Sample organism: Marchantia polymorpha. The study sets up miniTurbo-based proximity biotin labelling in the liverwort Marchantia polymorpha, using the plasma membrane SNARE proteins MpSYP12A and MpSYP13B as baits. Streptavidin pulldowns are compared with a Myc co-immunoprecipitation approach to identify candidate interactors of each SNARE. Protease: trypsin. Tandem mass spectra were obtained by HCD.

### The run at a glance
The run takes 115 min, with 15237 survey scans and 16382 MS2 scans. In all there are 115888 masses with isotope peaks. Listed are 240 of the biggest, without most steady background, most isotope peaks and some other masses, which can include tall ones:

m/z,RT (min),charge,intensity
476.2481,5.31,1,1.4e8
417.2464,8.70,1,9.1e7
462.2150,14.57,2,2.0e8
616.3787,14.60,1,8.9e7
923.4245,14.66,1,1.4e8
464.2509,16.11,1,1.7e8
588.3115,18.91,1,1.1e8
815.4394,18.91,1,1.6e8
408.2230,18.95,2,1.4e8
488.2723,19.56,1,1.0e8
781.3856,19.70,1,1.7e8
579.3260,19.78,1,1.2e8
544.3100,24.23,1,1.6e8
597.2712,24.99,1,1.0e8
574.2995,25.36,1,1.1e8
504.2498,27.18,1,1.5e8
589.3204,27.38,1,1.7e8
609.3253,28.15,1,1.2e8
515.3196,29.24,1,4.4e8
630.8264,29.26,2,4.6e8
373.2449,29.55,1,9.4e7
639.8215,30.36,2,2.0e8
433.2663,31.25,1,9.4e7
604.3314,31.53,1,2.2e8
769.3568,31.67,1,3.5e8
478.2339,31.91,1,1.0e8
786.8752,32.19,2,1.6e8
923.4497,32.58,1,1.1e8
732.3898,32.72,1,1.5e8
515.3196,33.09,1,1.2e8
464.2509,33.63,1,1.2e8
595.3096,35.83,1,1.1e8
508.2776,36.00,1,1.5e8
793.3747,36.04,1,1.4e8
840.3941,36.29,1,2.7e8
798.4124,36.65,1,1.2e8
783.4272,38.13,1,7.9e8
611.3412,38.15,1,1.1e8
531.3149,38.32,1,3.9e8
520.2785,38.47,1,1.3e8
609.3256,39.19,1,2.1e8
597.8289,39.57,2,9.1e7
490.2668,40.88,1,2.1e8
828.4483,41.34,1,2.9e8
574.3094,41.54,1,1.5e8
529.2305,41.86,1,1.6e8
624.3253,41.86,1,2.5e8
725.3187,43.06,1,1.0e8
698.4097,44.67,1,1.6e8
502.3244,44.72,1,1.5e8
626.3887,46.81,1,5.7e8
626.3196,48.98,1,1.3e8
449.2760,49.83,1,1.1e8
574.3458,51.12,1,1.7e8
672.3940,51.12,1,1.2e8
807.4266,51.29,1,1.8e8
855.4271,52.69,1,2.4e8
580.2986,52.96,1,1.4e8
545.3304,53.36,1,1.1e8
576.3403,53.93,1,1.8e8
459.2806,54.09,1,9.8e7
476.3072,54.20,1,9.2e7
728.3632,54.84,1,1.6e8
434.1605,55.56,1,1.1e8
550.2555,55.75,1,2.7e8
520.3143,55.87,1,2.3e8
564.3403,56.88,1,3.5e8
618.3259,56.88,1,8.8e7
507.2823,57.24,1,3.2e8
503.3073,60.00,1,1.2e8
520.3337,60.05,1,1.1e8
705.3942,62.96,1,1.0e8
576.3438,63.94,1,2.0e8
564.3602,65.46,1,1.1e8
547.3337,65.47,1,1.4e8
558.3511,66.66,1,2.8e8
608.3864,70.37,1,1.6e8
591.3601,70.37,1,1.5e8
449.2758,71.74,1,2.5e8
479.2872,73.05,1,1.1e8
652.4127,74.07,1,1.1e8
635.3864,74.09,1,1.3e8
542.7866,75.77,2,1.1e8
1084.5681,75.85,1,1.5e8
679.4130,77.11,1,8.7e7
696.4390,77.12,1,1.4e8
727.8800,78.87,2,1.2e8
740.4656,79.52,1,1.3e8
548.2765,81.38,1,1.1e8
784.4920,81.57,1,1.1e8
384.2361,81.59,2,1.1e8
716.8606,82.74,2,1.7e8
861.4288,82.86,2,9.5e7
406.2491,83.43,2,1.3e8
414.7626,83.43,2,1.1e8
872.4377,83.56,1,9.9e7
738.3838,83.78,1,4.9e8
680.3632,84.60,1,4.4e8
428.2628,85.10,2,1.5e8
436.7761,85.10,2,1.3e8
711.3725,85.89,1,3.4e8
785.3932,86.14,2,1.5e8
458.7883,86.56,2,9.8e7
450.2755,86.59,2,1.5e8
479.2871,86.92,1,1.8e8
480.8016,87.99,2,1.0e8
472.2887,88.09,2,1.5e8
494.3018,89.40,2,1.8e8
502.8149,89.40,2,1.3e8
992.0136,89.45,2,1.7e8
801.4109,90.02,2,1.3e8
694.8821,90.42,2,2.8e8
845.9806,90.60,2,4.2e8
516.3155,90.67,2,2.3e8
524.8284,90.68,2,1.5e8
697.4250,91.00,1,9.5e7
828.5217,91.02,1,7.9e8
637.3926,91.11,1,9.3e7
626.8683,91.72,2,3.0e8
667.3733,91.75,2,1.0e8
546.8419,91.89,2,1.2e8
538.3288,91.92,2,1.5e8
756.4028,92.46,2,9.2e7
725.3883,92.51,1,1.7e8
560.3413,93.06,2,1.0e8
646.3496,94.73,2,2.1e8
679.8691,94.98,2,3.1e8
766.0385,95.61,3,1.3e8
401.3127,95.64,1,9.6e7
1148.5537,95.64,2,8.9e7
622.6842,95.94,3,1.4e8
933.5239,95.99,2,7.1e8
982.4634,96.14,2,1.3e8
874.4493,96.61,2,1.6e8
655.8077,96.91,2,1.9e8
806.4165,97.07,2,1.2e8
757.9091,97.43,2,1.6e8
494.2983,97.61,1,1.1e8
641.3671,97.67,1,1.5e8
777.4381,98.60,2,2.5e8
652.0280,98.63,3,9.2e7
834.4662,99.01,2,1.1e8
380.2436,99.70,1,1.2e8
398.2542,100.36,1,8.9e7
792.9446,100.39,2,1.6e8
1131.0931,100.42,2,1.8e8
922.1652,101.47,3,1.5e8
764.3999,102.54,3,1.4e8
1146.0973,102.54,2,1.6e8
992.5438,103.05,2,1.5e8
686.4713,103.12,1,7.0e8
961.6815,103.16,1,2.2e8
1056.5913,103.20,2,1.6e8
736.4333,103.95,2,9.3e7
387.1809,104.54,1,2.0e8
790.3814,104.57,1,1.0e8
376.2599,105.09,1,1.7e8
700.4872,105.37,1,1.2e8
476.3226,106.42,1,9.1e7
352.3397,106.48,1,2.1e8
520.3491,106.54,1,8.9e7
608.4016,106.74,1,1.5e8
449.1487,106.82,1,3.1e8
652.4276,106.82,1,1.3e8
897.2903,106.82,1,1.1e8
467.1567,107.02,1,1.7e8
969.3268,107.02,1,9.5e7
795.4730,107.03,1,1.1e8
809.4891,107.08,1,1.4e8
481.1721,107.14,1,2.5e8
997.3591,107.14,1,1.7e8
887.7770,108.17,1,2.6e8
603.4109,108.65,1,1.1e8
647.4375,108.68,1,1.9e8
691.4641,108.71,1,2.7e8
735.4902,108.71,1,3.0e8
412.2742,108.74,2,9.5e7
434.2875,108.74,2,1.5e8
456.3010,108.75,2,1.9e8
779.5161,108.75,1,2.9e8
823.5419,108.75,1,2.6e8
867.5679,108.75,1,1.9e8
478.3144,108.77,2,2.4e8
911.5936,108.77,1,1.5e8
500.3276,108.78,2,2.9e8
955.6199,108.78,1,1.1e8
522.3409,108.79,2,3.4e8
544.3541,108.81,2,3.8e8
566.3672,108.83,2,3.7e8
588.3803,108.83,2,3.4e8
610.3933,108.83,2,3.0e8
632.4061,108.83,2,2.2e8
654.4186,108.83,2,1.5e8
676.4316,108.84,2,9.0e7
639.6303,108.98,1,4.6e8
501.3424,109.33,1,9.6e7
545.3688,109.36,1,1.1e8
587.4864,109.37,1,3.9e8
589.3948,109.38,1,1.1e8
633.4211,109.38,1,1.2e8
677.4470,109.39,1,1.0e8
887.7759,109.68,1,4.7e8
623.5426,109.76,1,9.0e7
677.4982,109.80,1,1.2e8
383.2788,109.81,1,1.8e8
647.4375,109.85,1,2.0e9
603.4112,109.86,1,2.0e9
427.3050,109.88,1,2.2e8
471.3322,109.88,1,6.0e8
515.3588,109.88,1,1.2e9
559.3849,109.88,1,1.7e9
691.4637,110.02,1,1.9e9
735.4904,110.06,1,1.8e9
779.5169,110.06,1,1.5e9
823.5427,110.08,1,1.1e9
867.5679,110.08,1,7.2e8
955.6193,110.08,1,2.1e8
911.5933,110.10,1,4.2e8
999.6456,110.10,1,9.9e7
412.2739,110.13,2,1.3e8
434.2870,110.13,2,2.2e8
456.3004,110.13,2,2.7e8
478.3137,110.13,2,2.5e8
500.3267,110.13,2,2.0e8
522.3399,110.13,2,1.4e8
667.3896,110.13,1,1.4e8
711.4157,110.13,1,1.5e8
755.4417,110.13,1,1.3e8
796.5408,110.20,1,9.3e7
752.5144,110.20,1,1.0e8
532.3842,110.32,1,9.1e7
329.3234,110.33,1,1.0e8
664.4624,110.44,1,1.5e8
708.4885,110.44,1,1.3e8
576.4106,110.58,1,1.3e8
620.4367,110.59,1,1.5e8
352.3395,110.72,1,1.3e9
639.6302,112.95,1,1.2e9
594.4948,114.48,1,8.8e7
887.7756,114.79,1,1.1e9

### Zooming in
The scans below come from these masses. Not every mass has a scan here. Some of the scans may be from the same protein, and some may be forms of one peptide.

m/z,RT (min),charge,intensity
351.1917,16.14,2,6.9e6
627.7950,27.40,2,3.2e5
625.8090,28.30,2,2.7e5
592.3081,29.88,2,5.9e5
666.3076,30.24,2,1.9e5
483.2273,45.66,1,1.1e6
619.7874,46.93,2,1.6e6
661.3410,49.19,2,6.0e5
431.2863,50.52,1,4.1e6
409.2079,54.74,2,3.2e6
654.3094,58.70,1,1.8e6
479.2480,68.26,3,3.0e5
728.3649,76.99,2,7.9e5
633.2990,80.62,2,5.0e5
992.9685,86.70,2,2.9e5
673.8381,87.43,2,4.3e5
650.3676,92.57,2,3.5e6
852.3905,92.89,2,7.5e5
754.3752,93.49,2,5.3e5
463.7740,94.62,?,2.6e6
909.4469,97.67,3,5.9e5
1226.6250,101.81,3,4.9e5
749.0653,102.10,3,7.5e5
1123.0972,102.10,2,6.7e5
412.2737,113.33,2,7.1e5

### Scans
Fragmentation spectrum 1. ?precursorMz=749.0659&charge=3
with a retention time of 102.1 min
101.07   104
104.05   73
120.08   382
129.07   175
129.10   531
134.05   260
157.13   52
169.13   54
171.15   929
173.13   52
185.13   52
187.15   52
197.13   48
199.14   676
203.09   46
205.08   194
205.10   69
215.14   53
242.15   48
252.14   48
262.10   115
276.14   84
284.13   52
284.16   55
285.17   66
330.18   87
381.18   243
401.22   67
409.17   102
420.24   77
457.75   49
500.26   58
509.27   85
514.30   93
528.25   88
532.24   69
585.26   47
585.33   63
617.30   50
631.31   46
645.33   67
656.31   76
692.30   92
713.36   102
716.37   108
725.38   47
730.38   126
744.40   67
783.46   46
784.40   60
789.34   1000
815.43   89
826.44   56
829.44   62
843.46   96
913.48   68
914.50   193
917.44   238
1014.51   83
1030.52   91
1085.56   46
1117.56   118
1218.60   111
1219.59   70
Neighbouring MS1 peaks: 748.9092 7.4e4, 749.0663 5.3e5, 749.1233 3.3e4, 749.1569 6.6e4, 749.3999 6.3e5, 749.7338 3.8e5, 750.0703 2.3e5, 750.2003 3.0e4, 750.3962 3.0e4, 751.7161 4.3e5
Fragment matches:
m/z 134.05: y1
m/z 205.08: y2
m/z 262.10: y3
m/z 409.17: y4
m/z 692.30: y7
m/z 789.34: y8
m/z 917.44: y9
m/z 1030.52: y10
m/z 1117.56: y11
m/z 1218.60: y12
m/z 199.14: b2
m/z 330.18: b3
m/z 617.30: b6
m/z 730.38: b7
m/z 843.46: b8
m/z 914.50: b9
m/z 171.15: a2
m/z 101.07: internal GA-CO
m/z 129.07: internal GA
m/z 157.13: internal LA-CO
m/z 185.13: internal LA
m/z 187.15: internal LT-CO
m/z 197.13: internal LT-H2O
m/z 203.09: internal MA
m/z 205.10: internal FG
m/z 215.14: internal LT
m/z 252.14: internal PPG
m/z 276.14: internal FGA
m/z 381.18: internal PPGE
m/z 528.25: internal PPGEF
m/z 104.05: imm(M)
m/z 120.08: imm(F)
Top candidate: VVMATDLLALTSLKPPGEFGAD
Match confidence: 99%

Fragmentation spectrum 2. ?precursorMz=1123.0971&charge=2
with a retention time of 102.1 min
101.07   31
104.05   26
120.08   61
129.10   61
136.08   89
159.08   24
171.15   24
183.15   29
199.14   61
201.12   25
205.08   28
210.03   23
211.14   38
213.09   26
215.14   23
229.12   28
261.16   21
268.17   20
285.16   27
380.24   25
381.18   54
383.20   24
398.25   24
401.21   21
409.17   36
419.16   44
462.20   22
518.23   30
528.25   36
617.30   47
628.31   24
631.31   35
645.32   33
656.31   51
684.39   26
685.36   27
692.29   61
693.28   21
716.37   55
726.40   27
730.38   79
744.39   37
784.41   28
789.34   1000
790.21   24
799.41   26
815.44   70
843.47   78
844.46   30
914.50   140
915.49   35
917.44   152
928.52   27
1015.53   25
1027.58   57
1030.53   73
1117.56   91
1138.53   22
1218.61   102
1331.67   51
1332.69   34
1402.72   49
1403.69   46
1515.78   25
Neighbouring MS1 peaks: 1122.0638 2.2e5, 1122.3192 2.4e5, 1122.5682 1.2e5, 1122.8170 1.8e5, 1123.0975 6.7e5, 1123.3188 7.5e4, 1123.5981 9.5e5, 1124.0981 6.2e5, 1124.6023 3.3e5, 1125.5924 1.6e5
Same neutral mass as scan 1, in a different charge state and at about the same time. Shared peaks include scan 1's y2, y4, y7, y8, y9, y10, y11 and y12.
Fragment matches:
m/z 205.08: y2
m/z 409.17: y4
m/z 692.29: y7
m/z 789.34: y8
m/z 917.44: y9
m/z 1030.53: y10
m/z 1117.56: y11
m/z 1218.61: y12
m/z 1402.72: y14
m/z 199.14: b2
m/z 617.30: b6
m/z 730.38: b7
m/z 843.47: b8
m/z 914.50: b9
m/z 1027.58: b10
m/z 171.15: a2
m/z 201.12: internal SL
m/z 215.14: internal LT
m/z 229.12: internal DL
m/z 381.18: internal PPGE
m/z 419.16: internal MATD
m/z 528.25: internal PPGEF
m/z 104.05: imm(M)
m/z 120.08: imm(F)
Top candidate: VVMATDLLALTSLKPPGEFGAD
Match confidence: 99%

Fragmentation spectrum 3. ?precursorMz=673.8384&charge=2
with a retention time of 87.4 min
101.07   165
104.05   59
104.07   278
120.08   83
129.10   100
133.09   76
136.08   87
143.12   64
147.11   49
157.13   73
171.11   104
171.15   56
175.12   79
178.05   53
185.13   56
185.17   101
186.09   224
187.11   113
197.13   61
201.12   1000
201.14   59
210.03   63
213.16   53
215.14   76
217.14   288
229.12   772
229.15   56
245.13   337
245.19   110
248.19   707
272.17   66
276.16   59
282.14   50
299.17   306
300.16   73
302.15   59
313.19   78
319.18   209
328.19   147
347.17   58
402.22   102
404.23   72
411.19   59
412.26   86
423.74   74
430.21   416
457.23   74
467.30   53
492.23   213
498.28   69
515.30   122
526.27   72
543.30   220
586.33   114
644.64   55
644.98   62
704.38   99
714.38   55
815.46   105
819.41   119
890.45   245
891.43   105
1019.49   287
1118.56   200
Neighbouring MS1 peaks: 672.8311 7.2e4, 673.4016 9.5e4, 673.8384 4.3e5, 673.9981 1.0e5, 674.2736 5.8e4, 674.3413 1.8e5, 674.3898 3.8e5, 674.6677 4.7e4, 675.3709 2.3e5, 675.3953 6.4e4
Fragment matches:
m/z 147.11: y1
m/z 276.16: y2
m/z 492.23: y4
m/z 704.38: y6
m/z 819.41: y7
m/z 890.45: y8
m/z 1019.49: y9
m/z 1118.56: y10
m/z 229.12: b2
m/z 328.19: b3
m/z 457.23: b4
m/z 129.10: y1-H2O
m/z 201.12: a2
m/z 282.14: internal VEA-H2O
m/z 300.16: internal VEA
Top candidate: DIVEADLVSEEK
Match confidence: 99%

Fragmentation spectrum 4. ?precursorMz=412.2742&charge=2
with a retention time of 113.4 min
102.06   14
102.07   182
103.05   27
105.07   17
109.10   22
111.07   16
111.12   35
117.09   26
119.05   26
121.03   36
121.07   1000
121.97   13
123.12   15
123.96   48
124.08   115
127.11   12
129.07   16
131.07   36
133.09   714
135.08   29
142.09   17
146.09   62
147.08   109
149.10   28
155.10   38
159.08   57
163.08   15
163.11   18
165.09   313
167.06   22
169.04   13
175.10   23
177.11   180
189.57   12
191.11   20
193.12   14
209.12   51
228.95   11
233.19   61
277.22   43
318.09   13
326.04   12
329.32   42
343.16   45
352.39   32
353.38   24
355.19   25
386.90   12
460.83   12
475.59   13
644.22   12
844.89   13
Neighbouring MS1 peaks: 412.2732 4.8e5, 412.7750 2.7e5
Fragment matches: -
Top candidate: unknown

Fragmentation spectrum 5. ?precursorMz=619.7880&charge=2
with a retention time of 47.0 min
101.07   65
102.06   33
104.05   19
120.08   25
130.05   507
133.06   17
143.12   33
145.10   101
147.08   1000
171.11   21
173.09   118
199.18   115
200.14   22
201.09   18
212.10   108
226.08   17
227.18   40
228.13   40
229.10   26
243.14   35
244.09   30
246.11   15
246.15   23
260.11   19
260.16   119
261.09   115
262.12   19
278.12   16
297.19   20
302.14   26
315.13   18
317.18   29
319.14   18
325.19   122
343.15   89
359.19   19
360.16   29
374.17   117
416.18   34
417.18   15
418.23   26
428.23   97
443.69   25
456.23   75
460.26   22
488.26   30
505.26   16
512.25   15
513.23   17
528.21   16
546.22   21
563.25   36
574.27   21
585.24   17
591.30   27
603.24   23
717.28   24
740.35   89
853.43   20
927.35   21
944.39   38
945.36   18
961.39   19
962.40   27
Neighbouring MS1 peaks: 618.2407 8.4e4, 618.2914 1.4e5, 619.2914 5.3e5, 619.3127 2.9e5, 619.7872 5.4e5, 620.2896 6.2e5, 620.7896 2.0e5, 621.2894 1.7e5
Fragment matches: -
Top candidate: unassigned

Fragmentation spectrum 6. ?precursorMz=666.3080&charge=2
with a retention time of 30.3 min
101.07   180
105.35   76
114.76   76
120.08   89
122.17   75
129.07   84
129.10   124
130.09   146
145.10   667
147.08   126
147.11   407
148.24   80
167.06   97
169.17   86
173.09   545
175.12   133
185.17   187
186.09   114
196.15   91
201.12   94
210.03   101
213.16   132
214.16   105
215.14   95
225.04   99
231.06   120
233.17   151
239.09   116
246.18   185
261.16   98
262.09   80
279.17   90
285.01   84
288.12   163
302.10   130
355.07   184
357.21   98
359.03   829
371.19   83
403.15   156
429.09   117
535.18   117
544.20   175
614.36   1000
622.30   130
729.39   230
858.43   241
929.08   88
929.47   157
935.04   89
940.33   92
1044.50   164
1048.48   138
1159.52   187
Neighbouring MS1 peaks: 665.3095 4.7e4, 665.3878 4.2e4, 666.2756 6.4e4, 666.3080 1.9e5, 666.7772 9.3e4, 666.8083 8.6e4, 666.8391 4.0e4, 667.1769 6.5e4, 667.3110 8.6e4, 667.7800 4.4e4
Fragment matches:
m/z 175.12: y1
m/z 614.36: y5
m/z 729.39: y6
m/z 858.43: y7
m/z 929.47: y8
m/z 1044.50: y9
m/z 1159.52: y10
m/z 173.09: b2
m/z 288.12: b3
m/z 403.15: b4
m/z 145.10: a2
m/z 302.10: internal ADD
m/z 101.07: imm(Q)
Top candidate: TADDAEDPQTLR
Match confidence: 99%

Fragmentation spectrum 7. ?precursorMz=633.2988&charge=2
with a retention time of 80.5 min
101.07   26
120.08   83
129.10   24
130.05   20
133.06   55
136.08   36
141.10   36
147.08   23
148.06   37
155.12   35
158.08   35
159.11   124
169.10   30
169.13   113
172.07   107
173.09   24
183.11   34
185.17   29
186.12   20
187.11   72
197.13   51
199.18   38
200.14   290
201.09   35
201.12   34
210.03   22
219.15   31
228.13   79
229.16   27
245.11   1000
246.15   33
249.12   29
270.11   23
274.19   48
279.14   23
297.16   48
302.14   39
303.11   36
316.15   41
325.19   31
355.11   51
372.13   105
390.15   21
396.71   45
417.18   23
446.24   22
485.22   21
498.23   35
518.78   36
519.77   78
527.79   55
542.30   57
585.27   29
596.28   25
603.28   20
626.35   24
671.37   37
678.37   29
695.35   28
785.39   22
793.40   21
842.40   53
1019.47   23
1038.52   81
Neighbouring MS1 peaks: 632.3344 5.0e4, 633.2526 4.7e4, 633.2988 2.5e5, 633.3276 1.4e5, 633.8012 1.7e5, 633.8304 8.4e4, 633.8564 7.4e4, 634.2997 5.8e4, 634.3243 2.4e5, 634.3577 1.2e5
Fragment matches:
m/z 148.06: y1
m/z 245.11: y2
m/z 316.15: y3
m/z 187.11: b2
m/z 302.14: b3
m/z 130.05: y1-H2O
m/z 169.10: b2-H2O
m/z 603.28: b6-H2O
m/z 159.11: a2
m/z 120.08: imm(F)
Top candidate: SVDFTAESLAPE
Match confidence: 50%

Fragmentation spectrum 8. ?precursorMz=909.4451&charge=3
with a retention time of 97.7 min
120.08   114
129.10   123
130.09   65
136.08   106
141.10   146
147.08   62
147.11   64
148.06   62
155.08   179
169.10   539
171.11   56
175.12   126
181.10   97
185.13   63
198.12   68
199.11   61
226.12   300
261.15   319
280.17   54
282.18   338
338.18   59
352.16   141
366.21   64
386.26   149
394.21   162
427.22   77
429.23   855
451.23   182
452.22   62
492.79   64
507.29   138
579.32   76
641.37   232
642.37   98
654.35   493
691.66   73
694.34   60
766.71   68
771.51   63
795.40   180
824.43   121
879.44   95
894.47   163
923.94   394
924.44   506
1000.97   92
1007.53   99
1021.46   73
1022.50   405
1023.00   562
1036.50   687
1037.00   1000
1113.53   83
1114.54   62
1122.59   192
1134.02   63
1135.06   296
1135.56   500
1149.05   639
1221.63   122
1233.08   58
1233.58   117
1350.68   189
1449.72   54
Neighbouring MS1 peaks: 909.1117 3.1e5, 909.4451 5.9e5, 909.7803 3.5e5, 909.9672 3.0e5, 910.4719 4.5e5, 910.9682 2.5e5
Fragment matches: -
Top candidate: none found

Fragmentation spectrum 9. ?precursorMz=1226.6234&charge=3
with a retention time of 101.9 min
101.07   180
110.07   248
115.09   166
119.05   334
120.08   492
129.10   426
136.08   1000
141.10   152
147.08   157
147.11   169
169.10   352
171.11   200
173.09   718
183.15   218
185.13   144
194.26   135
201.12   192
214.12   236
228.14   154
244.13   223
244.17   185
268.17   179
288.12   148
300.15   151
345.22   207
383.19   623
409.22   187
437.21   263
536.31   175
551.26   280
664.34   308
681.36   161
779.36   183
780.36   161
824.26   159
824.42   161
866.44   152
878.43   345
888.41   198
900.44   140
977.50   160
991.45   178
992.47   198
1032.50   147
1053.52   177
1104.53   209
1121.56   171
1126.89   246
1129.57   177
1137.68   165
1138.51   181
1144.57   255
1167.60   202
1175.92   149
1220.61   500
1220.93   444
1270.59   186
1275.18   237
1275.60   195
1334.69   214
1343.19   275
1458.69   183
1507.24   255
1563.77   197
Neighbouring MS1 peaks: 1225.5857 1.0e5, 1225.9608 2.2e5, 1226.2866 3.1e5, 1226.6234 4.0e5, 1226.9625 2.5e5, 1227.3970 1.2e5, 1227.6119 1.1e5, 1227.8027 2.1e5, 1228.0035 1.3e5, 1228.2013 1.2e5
Fragment matches: -
Top candidate: no confident match

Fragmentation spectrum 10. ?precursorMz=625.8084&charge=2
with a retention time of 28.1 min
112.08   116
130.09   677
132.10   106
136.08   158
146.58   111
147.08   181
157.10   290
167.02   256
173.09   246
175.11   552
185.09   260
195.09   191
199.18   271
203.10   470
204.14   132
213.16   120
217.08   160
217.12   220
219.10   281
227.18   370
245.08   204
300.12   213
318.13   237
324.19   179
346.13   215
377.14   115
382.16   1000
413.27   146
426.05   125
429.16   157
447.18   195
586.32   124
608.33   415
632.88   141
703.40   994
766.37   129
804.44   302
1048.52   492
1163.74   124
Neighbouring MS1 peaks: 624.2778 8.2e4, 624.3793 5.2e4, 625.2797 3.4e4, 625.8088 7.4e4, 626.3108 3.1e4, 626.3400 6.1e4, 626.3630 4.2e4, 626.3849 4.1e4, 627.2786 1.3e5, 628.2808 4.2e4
Fragment matches:
m/z 204.14: y2
m/z 703.40: y7
m/z 804.44: y8
m/z 1048.52: y10
m/z 203.10: b2
m/z 318.13: b3
m/z 447.18: b4
m/z 130.09: y1-NH3
m/z 185.09: b2-H2O
m/z 300.12: b3-H2O
m/z 429.16: b4-H2O
m/z 175.11: a2
m/z 217.08: internal TD
m/z 245.08: internal DE
m/z 346.13: internal TDE
Top candidate: TTDETPSTTLGK
Match confidence: 90%

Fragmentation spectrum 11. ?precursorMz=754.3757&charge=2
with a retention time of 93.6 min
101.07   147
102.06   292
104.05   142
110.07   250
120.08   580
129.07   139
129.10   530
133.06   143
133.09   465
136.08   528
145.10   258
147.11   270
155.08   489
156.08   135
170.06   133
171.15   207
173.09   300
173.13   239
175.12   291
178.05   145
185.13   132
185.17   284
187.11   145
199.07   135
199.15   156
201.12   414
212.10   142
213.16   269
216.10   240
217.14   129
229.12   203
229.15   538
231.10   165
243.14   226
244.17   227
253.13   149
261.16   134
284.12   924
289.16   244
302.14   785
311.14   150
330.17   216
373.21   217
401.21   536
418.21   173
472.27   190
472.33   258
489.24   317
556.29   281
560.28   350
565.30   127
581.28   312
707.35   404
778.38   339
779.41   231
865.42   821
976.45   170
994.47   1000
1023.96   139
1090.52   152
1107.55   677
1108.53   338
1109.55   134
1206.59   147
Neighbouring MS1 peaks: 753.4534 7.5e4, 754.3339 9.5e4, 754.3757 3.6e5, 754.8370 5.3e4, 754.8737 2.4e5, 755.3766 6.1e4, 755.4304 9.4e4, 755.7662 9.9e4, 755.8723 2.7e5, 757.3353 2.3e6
Fragment matches: -
Top candidate: not identified

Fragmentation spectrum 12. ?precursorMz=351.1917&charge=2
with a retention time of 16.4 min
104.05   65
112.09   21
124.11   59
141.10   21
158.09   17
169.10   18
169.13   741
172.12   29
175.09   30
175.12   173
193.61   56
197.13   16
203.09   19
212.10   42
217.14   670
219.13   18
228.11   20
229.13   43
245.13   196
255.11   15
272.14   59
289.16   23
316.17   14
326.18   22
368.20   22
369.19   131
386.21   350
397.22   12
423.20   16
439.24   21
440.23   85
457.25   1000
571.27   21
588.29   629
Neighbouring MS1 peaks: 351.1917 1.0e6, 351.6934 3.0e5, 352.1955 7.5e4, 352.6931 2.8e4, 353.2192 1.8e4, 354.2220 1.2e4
Fragment matches: -
Top candidate: no peptide assigned

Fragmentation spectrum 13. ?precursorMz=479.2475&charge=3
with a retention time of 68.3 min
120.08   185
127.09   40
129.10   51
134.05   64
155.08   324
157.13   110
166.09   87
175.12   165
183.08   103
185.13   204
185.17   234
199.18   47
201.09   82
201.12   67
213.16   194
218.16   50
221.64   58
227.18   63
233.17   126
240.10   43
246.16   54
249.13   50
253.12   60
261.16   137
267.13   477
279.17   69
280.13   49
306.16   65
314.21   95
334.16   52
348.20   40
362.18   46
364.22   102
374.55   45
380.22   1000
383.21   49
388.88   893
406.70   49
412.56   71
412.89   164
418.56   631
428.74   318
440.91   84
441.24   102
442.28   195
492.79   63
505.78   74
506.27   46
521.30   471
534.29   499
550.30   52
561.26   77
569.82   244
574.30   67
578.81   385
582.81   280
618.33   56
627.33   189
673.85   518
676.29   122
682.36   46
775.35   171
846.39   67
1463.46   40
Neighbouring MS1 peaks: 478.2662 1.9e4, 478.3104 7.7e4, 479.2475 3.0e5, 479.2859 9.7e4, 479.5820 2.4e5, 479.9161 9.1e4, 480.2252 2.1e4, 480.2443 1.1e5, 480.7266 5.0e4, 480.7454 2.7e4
Fragment matches: -
Top candidate: unassigned

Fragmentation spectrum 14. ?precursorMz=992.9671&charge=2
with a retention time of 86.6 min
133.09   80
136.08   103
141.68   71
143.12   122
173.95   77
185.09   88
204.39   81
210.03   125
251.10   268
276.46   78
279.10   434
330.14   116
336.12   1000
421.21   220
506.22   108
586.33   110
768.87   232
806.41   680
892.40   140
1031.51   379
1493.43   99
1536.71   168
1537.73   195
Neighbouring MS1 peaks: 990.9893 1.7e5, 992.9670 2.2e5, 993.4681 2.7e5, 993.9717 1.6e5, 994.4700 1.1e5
Fragment matches:
m/z 806.41: y7
m/z 1031.51: y9
m/z 768.87: y14²⁺
m/z 279.10: b2
m/z 336.12: b3
m/z 1536.71: b14
m/z 251.10: a2
m/z 185.09: internal PS
m/z 506.22: internal PSYGT
m/z 136.08: imm(Y)
Top candidate: DYGIPSYGTPQPPYQSSK
Match confidence: 90%

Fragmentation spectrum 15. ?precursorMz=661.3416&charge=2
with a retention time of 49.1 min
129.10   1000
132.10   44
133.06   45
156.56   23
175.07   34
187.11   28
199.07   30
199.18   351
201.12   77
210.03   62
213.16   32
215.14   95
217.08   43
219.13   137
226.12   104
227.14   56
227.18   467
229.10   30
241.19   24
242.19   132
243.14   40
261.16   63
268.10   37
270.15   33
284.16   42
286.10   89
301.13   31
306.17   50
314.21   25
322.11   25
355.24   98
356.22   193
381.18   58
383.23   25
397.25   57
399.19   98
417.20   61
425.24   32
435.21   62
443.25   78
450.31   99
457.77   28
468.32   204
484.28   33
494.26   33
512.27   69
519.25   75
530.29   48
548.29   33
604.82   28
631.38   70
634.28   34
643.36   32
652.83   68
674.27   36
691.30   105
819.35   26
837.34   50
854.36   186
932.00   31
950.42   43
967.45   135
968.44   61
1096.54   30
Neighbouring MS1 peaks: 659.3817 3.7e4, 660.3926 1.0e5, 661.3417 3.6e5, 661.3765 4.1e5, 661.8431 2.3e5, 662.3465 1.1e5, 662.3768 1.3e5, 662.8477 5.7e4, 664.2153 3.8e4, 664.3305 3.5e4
Fragment matches: -
Top candidate: not identified

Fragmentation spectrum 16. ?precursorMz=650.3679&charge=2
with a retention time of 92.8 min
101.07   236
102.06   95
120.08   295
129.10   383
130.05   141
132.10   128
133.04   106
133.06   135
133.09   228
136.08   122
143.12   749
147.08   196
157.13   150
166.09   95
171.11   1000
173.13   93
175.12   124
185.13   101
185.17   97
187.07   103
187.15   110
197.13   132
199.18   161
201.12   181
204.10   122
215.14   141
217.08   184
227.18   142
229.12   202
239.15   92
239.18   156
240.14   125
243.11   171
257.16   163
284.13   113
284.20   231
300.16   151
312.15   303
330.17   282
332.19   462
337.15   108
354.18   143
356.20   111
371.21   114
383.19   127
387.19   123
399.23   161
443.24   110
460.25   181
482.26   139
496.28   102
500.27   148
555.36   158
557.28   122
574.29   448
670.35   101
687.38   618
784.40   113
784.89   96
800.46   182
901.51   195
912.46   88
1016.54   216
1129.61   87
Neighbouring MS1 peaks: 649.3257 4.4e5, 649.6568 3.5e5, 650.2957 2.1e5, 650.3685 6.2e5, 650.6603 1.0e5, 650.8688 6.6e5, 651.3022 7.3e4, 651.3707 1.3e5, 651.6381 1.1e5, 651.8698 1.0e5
Fragment matches:
m/z 175.12: y1
m/z 687.38: y6
m/z 800.46: y7
m/z 901.51: y8
m/z 399.23: b4
m/z 500.27: b5
m/z 670.35: y6-NH3
m/z 482.26: b5-H2O
m/z 102.06: a1
m/z 215.14: a2
m/z 101.07: imm(Q)
Top candidate: ELVGTLVDAVQR
Match confidence: 75%
Lower-ranked matches: LLTGDLVNEAVR [5%]

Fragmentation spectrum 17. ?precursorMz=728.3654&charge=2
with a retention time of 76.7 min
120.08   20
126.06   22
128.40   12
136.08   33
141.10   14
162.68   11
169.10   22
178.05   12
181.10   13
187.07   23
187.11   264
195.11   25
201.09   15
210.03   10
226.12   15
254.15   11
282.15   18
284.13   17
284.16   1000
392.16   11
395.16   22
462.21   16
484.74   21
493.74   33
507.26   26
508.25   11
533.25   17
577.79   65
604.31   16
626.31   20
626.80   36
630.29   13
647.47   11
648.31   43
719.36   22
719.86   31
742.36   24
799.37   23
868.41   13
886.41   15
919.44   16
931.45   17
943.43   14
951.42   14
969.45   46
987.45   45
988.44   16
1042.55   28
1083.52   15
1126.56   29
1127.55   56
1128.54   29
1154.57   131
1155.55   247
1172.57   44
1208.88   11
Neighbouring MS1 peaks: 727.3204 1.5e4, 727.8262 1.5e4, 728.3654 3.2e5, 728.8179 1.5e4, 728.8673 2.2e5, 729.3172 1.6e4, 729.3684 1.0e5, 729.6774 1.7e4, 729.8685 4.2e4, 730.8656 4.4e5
Fragment matches: -
Top candidate: unassigned

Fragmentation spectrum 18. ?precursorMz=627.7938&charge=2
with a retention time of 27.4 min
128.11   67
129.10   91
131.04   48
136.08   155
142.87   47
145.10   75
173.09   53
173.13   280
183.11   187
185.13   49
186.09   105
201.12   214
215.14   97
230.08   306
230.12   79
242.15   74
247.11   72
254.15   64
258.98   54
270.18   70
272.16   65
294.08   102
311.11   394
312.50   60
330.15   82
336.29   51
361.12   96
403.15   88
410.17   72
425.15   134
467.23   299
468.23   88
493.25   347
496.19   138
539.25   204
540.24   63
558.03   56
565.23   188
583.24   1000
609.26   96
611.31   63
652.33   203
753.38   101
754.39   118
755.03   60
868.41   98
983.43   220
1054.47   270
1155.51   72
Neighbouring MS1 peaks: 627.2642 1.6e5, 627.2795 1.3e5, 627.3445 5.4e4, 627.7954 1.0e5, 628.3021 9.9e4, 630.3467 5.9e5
Fragment matches:
m/z 652.33: y6
m/z 753.38: y7
m/z 868.41: y8
m/z 983.43: y9
m/z 1054.47: y10
m/z 1155.51: y11
m/z 201.12: b2
m/z 272.16: b3
m/z 129.10: y1-H2O
m/z 183.11: b2-H2O
m/z 254.15: b3-H2O
m/z 173.13: a2
m/z 403.15: internal TADD
m/z 136.08: imm(Y)
Top candidate: VTADDTPYSSAK
Match confidence: 99%

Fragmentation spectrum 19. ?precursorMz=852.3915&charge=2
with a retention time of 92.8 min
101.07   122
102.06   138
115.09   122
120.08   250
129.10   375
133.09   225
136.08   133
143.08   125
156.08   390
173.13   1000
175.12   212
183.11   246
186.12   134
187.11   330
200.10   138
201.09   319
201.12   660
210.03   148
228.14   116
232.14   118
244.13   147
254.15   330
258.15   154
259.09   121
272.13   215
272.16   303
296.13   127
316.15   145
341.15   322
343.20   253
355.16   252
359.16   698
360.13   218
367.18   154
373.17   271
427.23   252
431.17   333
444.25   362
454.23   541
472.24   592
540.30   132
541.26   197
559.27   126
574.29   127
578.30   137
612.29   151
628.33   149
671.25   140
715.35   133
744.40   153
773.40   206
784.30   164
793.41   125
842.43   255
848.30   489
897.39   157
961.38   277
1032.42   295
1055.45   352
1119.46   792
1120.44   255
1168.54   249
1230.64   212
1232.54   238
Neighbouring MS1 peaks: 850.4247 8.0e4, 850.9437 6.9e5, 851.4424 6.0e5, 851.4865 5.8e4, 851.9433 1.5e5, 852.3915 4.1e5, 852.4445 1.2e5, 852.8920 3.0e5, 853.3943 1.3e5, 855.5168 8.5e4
Fragment matches:
m/z 175.12: y1
m/z 232.14: y2
m/z 1232.54: y12
m/z 201.12: b2
m/z 272.16: b3
m/z 343.20: b4
m/z 472.24: b5
m/z 183.11: b2-H2O
m/z 254.15: b3-H2O
m/z 454.23: b5-H2O
m/z 173.13: a2
m/z 444.25: a5
m/z 244.13: internal TAA
m/z 272.13: internal AAE
m/z 316.15: internal VES
m/z 373.17: internal TAAE
m/z 102.06: imm(E)
Top candidate: VTAAEDVESEESGPAGR
Match confidence: 55%

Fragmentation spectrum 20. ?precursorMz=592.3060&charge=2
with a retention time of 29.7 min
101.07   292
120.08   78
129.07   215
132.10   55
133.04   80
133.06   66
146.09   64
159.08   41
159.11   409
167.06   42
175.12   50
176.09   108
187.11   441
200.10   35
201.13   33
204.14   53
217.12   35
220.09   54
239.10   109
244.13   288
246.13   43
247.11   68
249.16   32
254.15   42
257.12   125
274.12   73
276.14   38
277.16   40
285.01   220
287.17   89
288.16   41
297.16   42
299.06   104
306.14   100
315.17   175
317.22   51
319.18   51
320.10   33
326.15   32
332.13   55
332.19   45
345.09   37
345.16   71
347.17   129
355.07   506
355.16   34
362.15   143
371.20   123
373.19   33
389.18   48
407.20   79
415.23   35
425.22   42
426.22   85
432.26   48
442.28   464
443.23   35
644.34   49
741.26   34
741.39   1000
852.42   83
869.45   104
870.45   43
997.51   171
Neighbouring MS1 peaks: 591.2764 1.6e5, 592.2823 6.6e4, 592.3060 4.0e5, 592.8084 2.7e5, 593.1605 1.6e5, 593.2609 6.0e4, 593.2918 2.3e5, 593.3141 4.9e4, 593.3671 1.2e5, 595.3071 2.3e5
Fragment matches:
m/z 175.12: y1
m/z 442.28: y4
m/z 644.34: y6
m/z 741.39: y7
m/z 371.20: y7²⁺
m/z 869.45: y8
m/z 997.51: y10
m/z 187.11: b2
m/z 244.13: b3
m/z 315.17: b4
m/z 443.23: b5
m/z 852.42: y8-NH3
m/z 426.22: y8-H2O²⁺
m/z 297.16: b4-H2O
m/z 425.22: b5-H2O
m/z 159.11: a2
m/z 287.17: a4
m/z 415.23: a5
m/z 129.07: internal GA
m/z 200.10: internal AQ
m/z 257.12: internal GAQ
m/z 101.07: imm(Q)
Top candidate: SVGAQPSDPVAR
Match confidence: 99%

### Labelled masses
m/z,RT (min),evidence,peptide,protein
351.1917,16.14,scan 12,unknown,-
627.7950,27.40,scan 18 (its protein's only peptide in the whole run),VTADDTPYSSAK,RNA helicase (A0A176VDJ7) (rests on one peptide)
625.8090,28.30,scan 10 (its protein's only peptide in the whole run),TTDETPSTTLGK,R3H domain-containing protein (A0A176WJ21) (rests on one peptide)
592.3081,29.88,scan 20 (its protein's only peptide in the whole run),SVGAQPSDPVAR,"30S ribosomal protein S16, chloroplastic (A0AAF6B6P0) (rests on one peptide)"
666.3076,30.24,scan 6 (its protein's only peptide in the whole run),TADDAEDPQTLR,Protein ARMADILLO REPEAT KINESIN1 (A0A176W2I2) (rests on one peptide)
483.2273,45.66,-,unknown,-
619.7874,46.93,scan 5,unknown,-
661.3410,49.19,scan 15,unknown,-
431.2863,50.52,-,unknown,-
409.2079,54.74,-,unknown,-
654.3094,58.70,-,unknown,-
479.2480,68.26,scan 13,unknown,-
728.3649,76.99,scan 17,unknown,-
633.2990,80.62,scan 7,SVDFTAESLAPE (uncertain),"Glycine cleavage system P protein (A0A176W5Y8), if the peptide is right"
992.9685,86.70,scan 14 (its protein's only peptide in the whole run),DYGIPSYGTPQPPYQSSK,Uncharacterized protein (A0A176W8K9) (rests on one peptide)
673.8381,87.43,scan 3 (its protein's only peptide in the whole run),DIVEADLVSEEK,Small ribosomal subunit protein mS23 (A0A176WQG6) (rests on one peptide)
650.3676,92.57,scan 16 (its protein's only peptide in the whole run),ELVGTLVDAVQR (uncertain),"B-block binding subunit of TFIIIC domain-containing protein (A0AAF6AUN2), if the peptide is right (rests on one peptide)"
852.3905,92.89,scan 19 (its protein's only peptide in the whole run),VTAAEDVESEESGPAGR (uncertain),"GRAM domain-containing protein (A0A176WL21), if the peptide is right (rests on one peptide)"
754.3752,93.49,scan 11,unknown,-
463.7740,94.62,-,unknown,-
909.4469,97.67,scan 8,unknown,-
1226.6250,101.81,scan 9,unknown,-
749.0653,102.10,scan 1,VVMATDLLALTSLKPPGEFGAD,Glycine cleavage system P protein (A0A176W5Y8)
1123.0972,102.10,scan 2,VVMATDLLALTSLKPPGEFGAD,Glycine cleavage system P protein (A0A176W5Y8)
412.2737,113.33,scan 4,unknown,-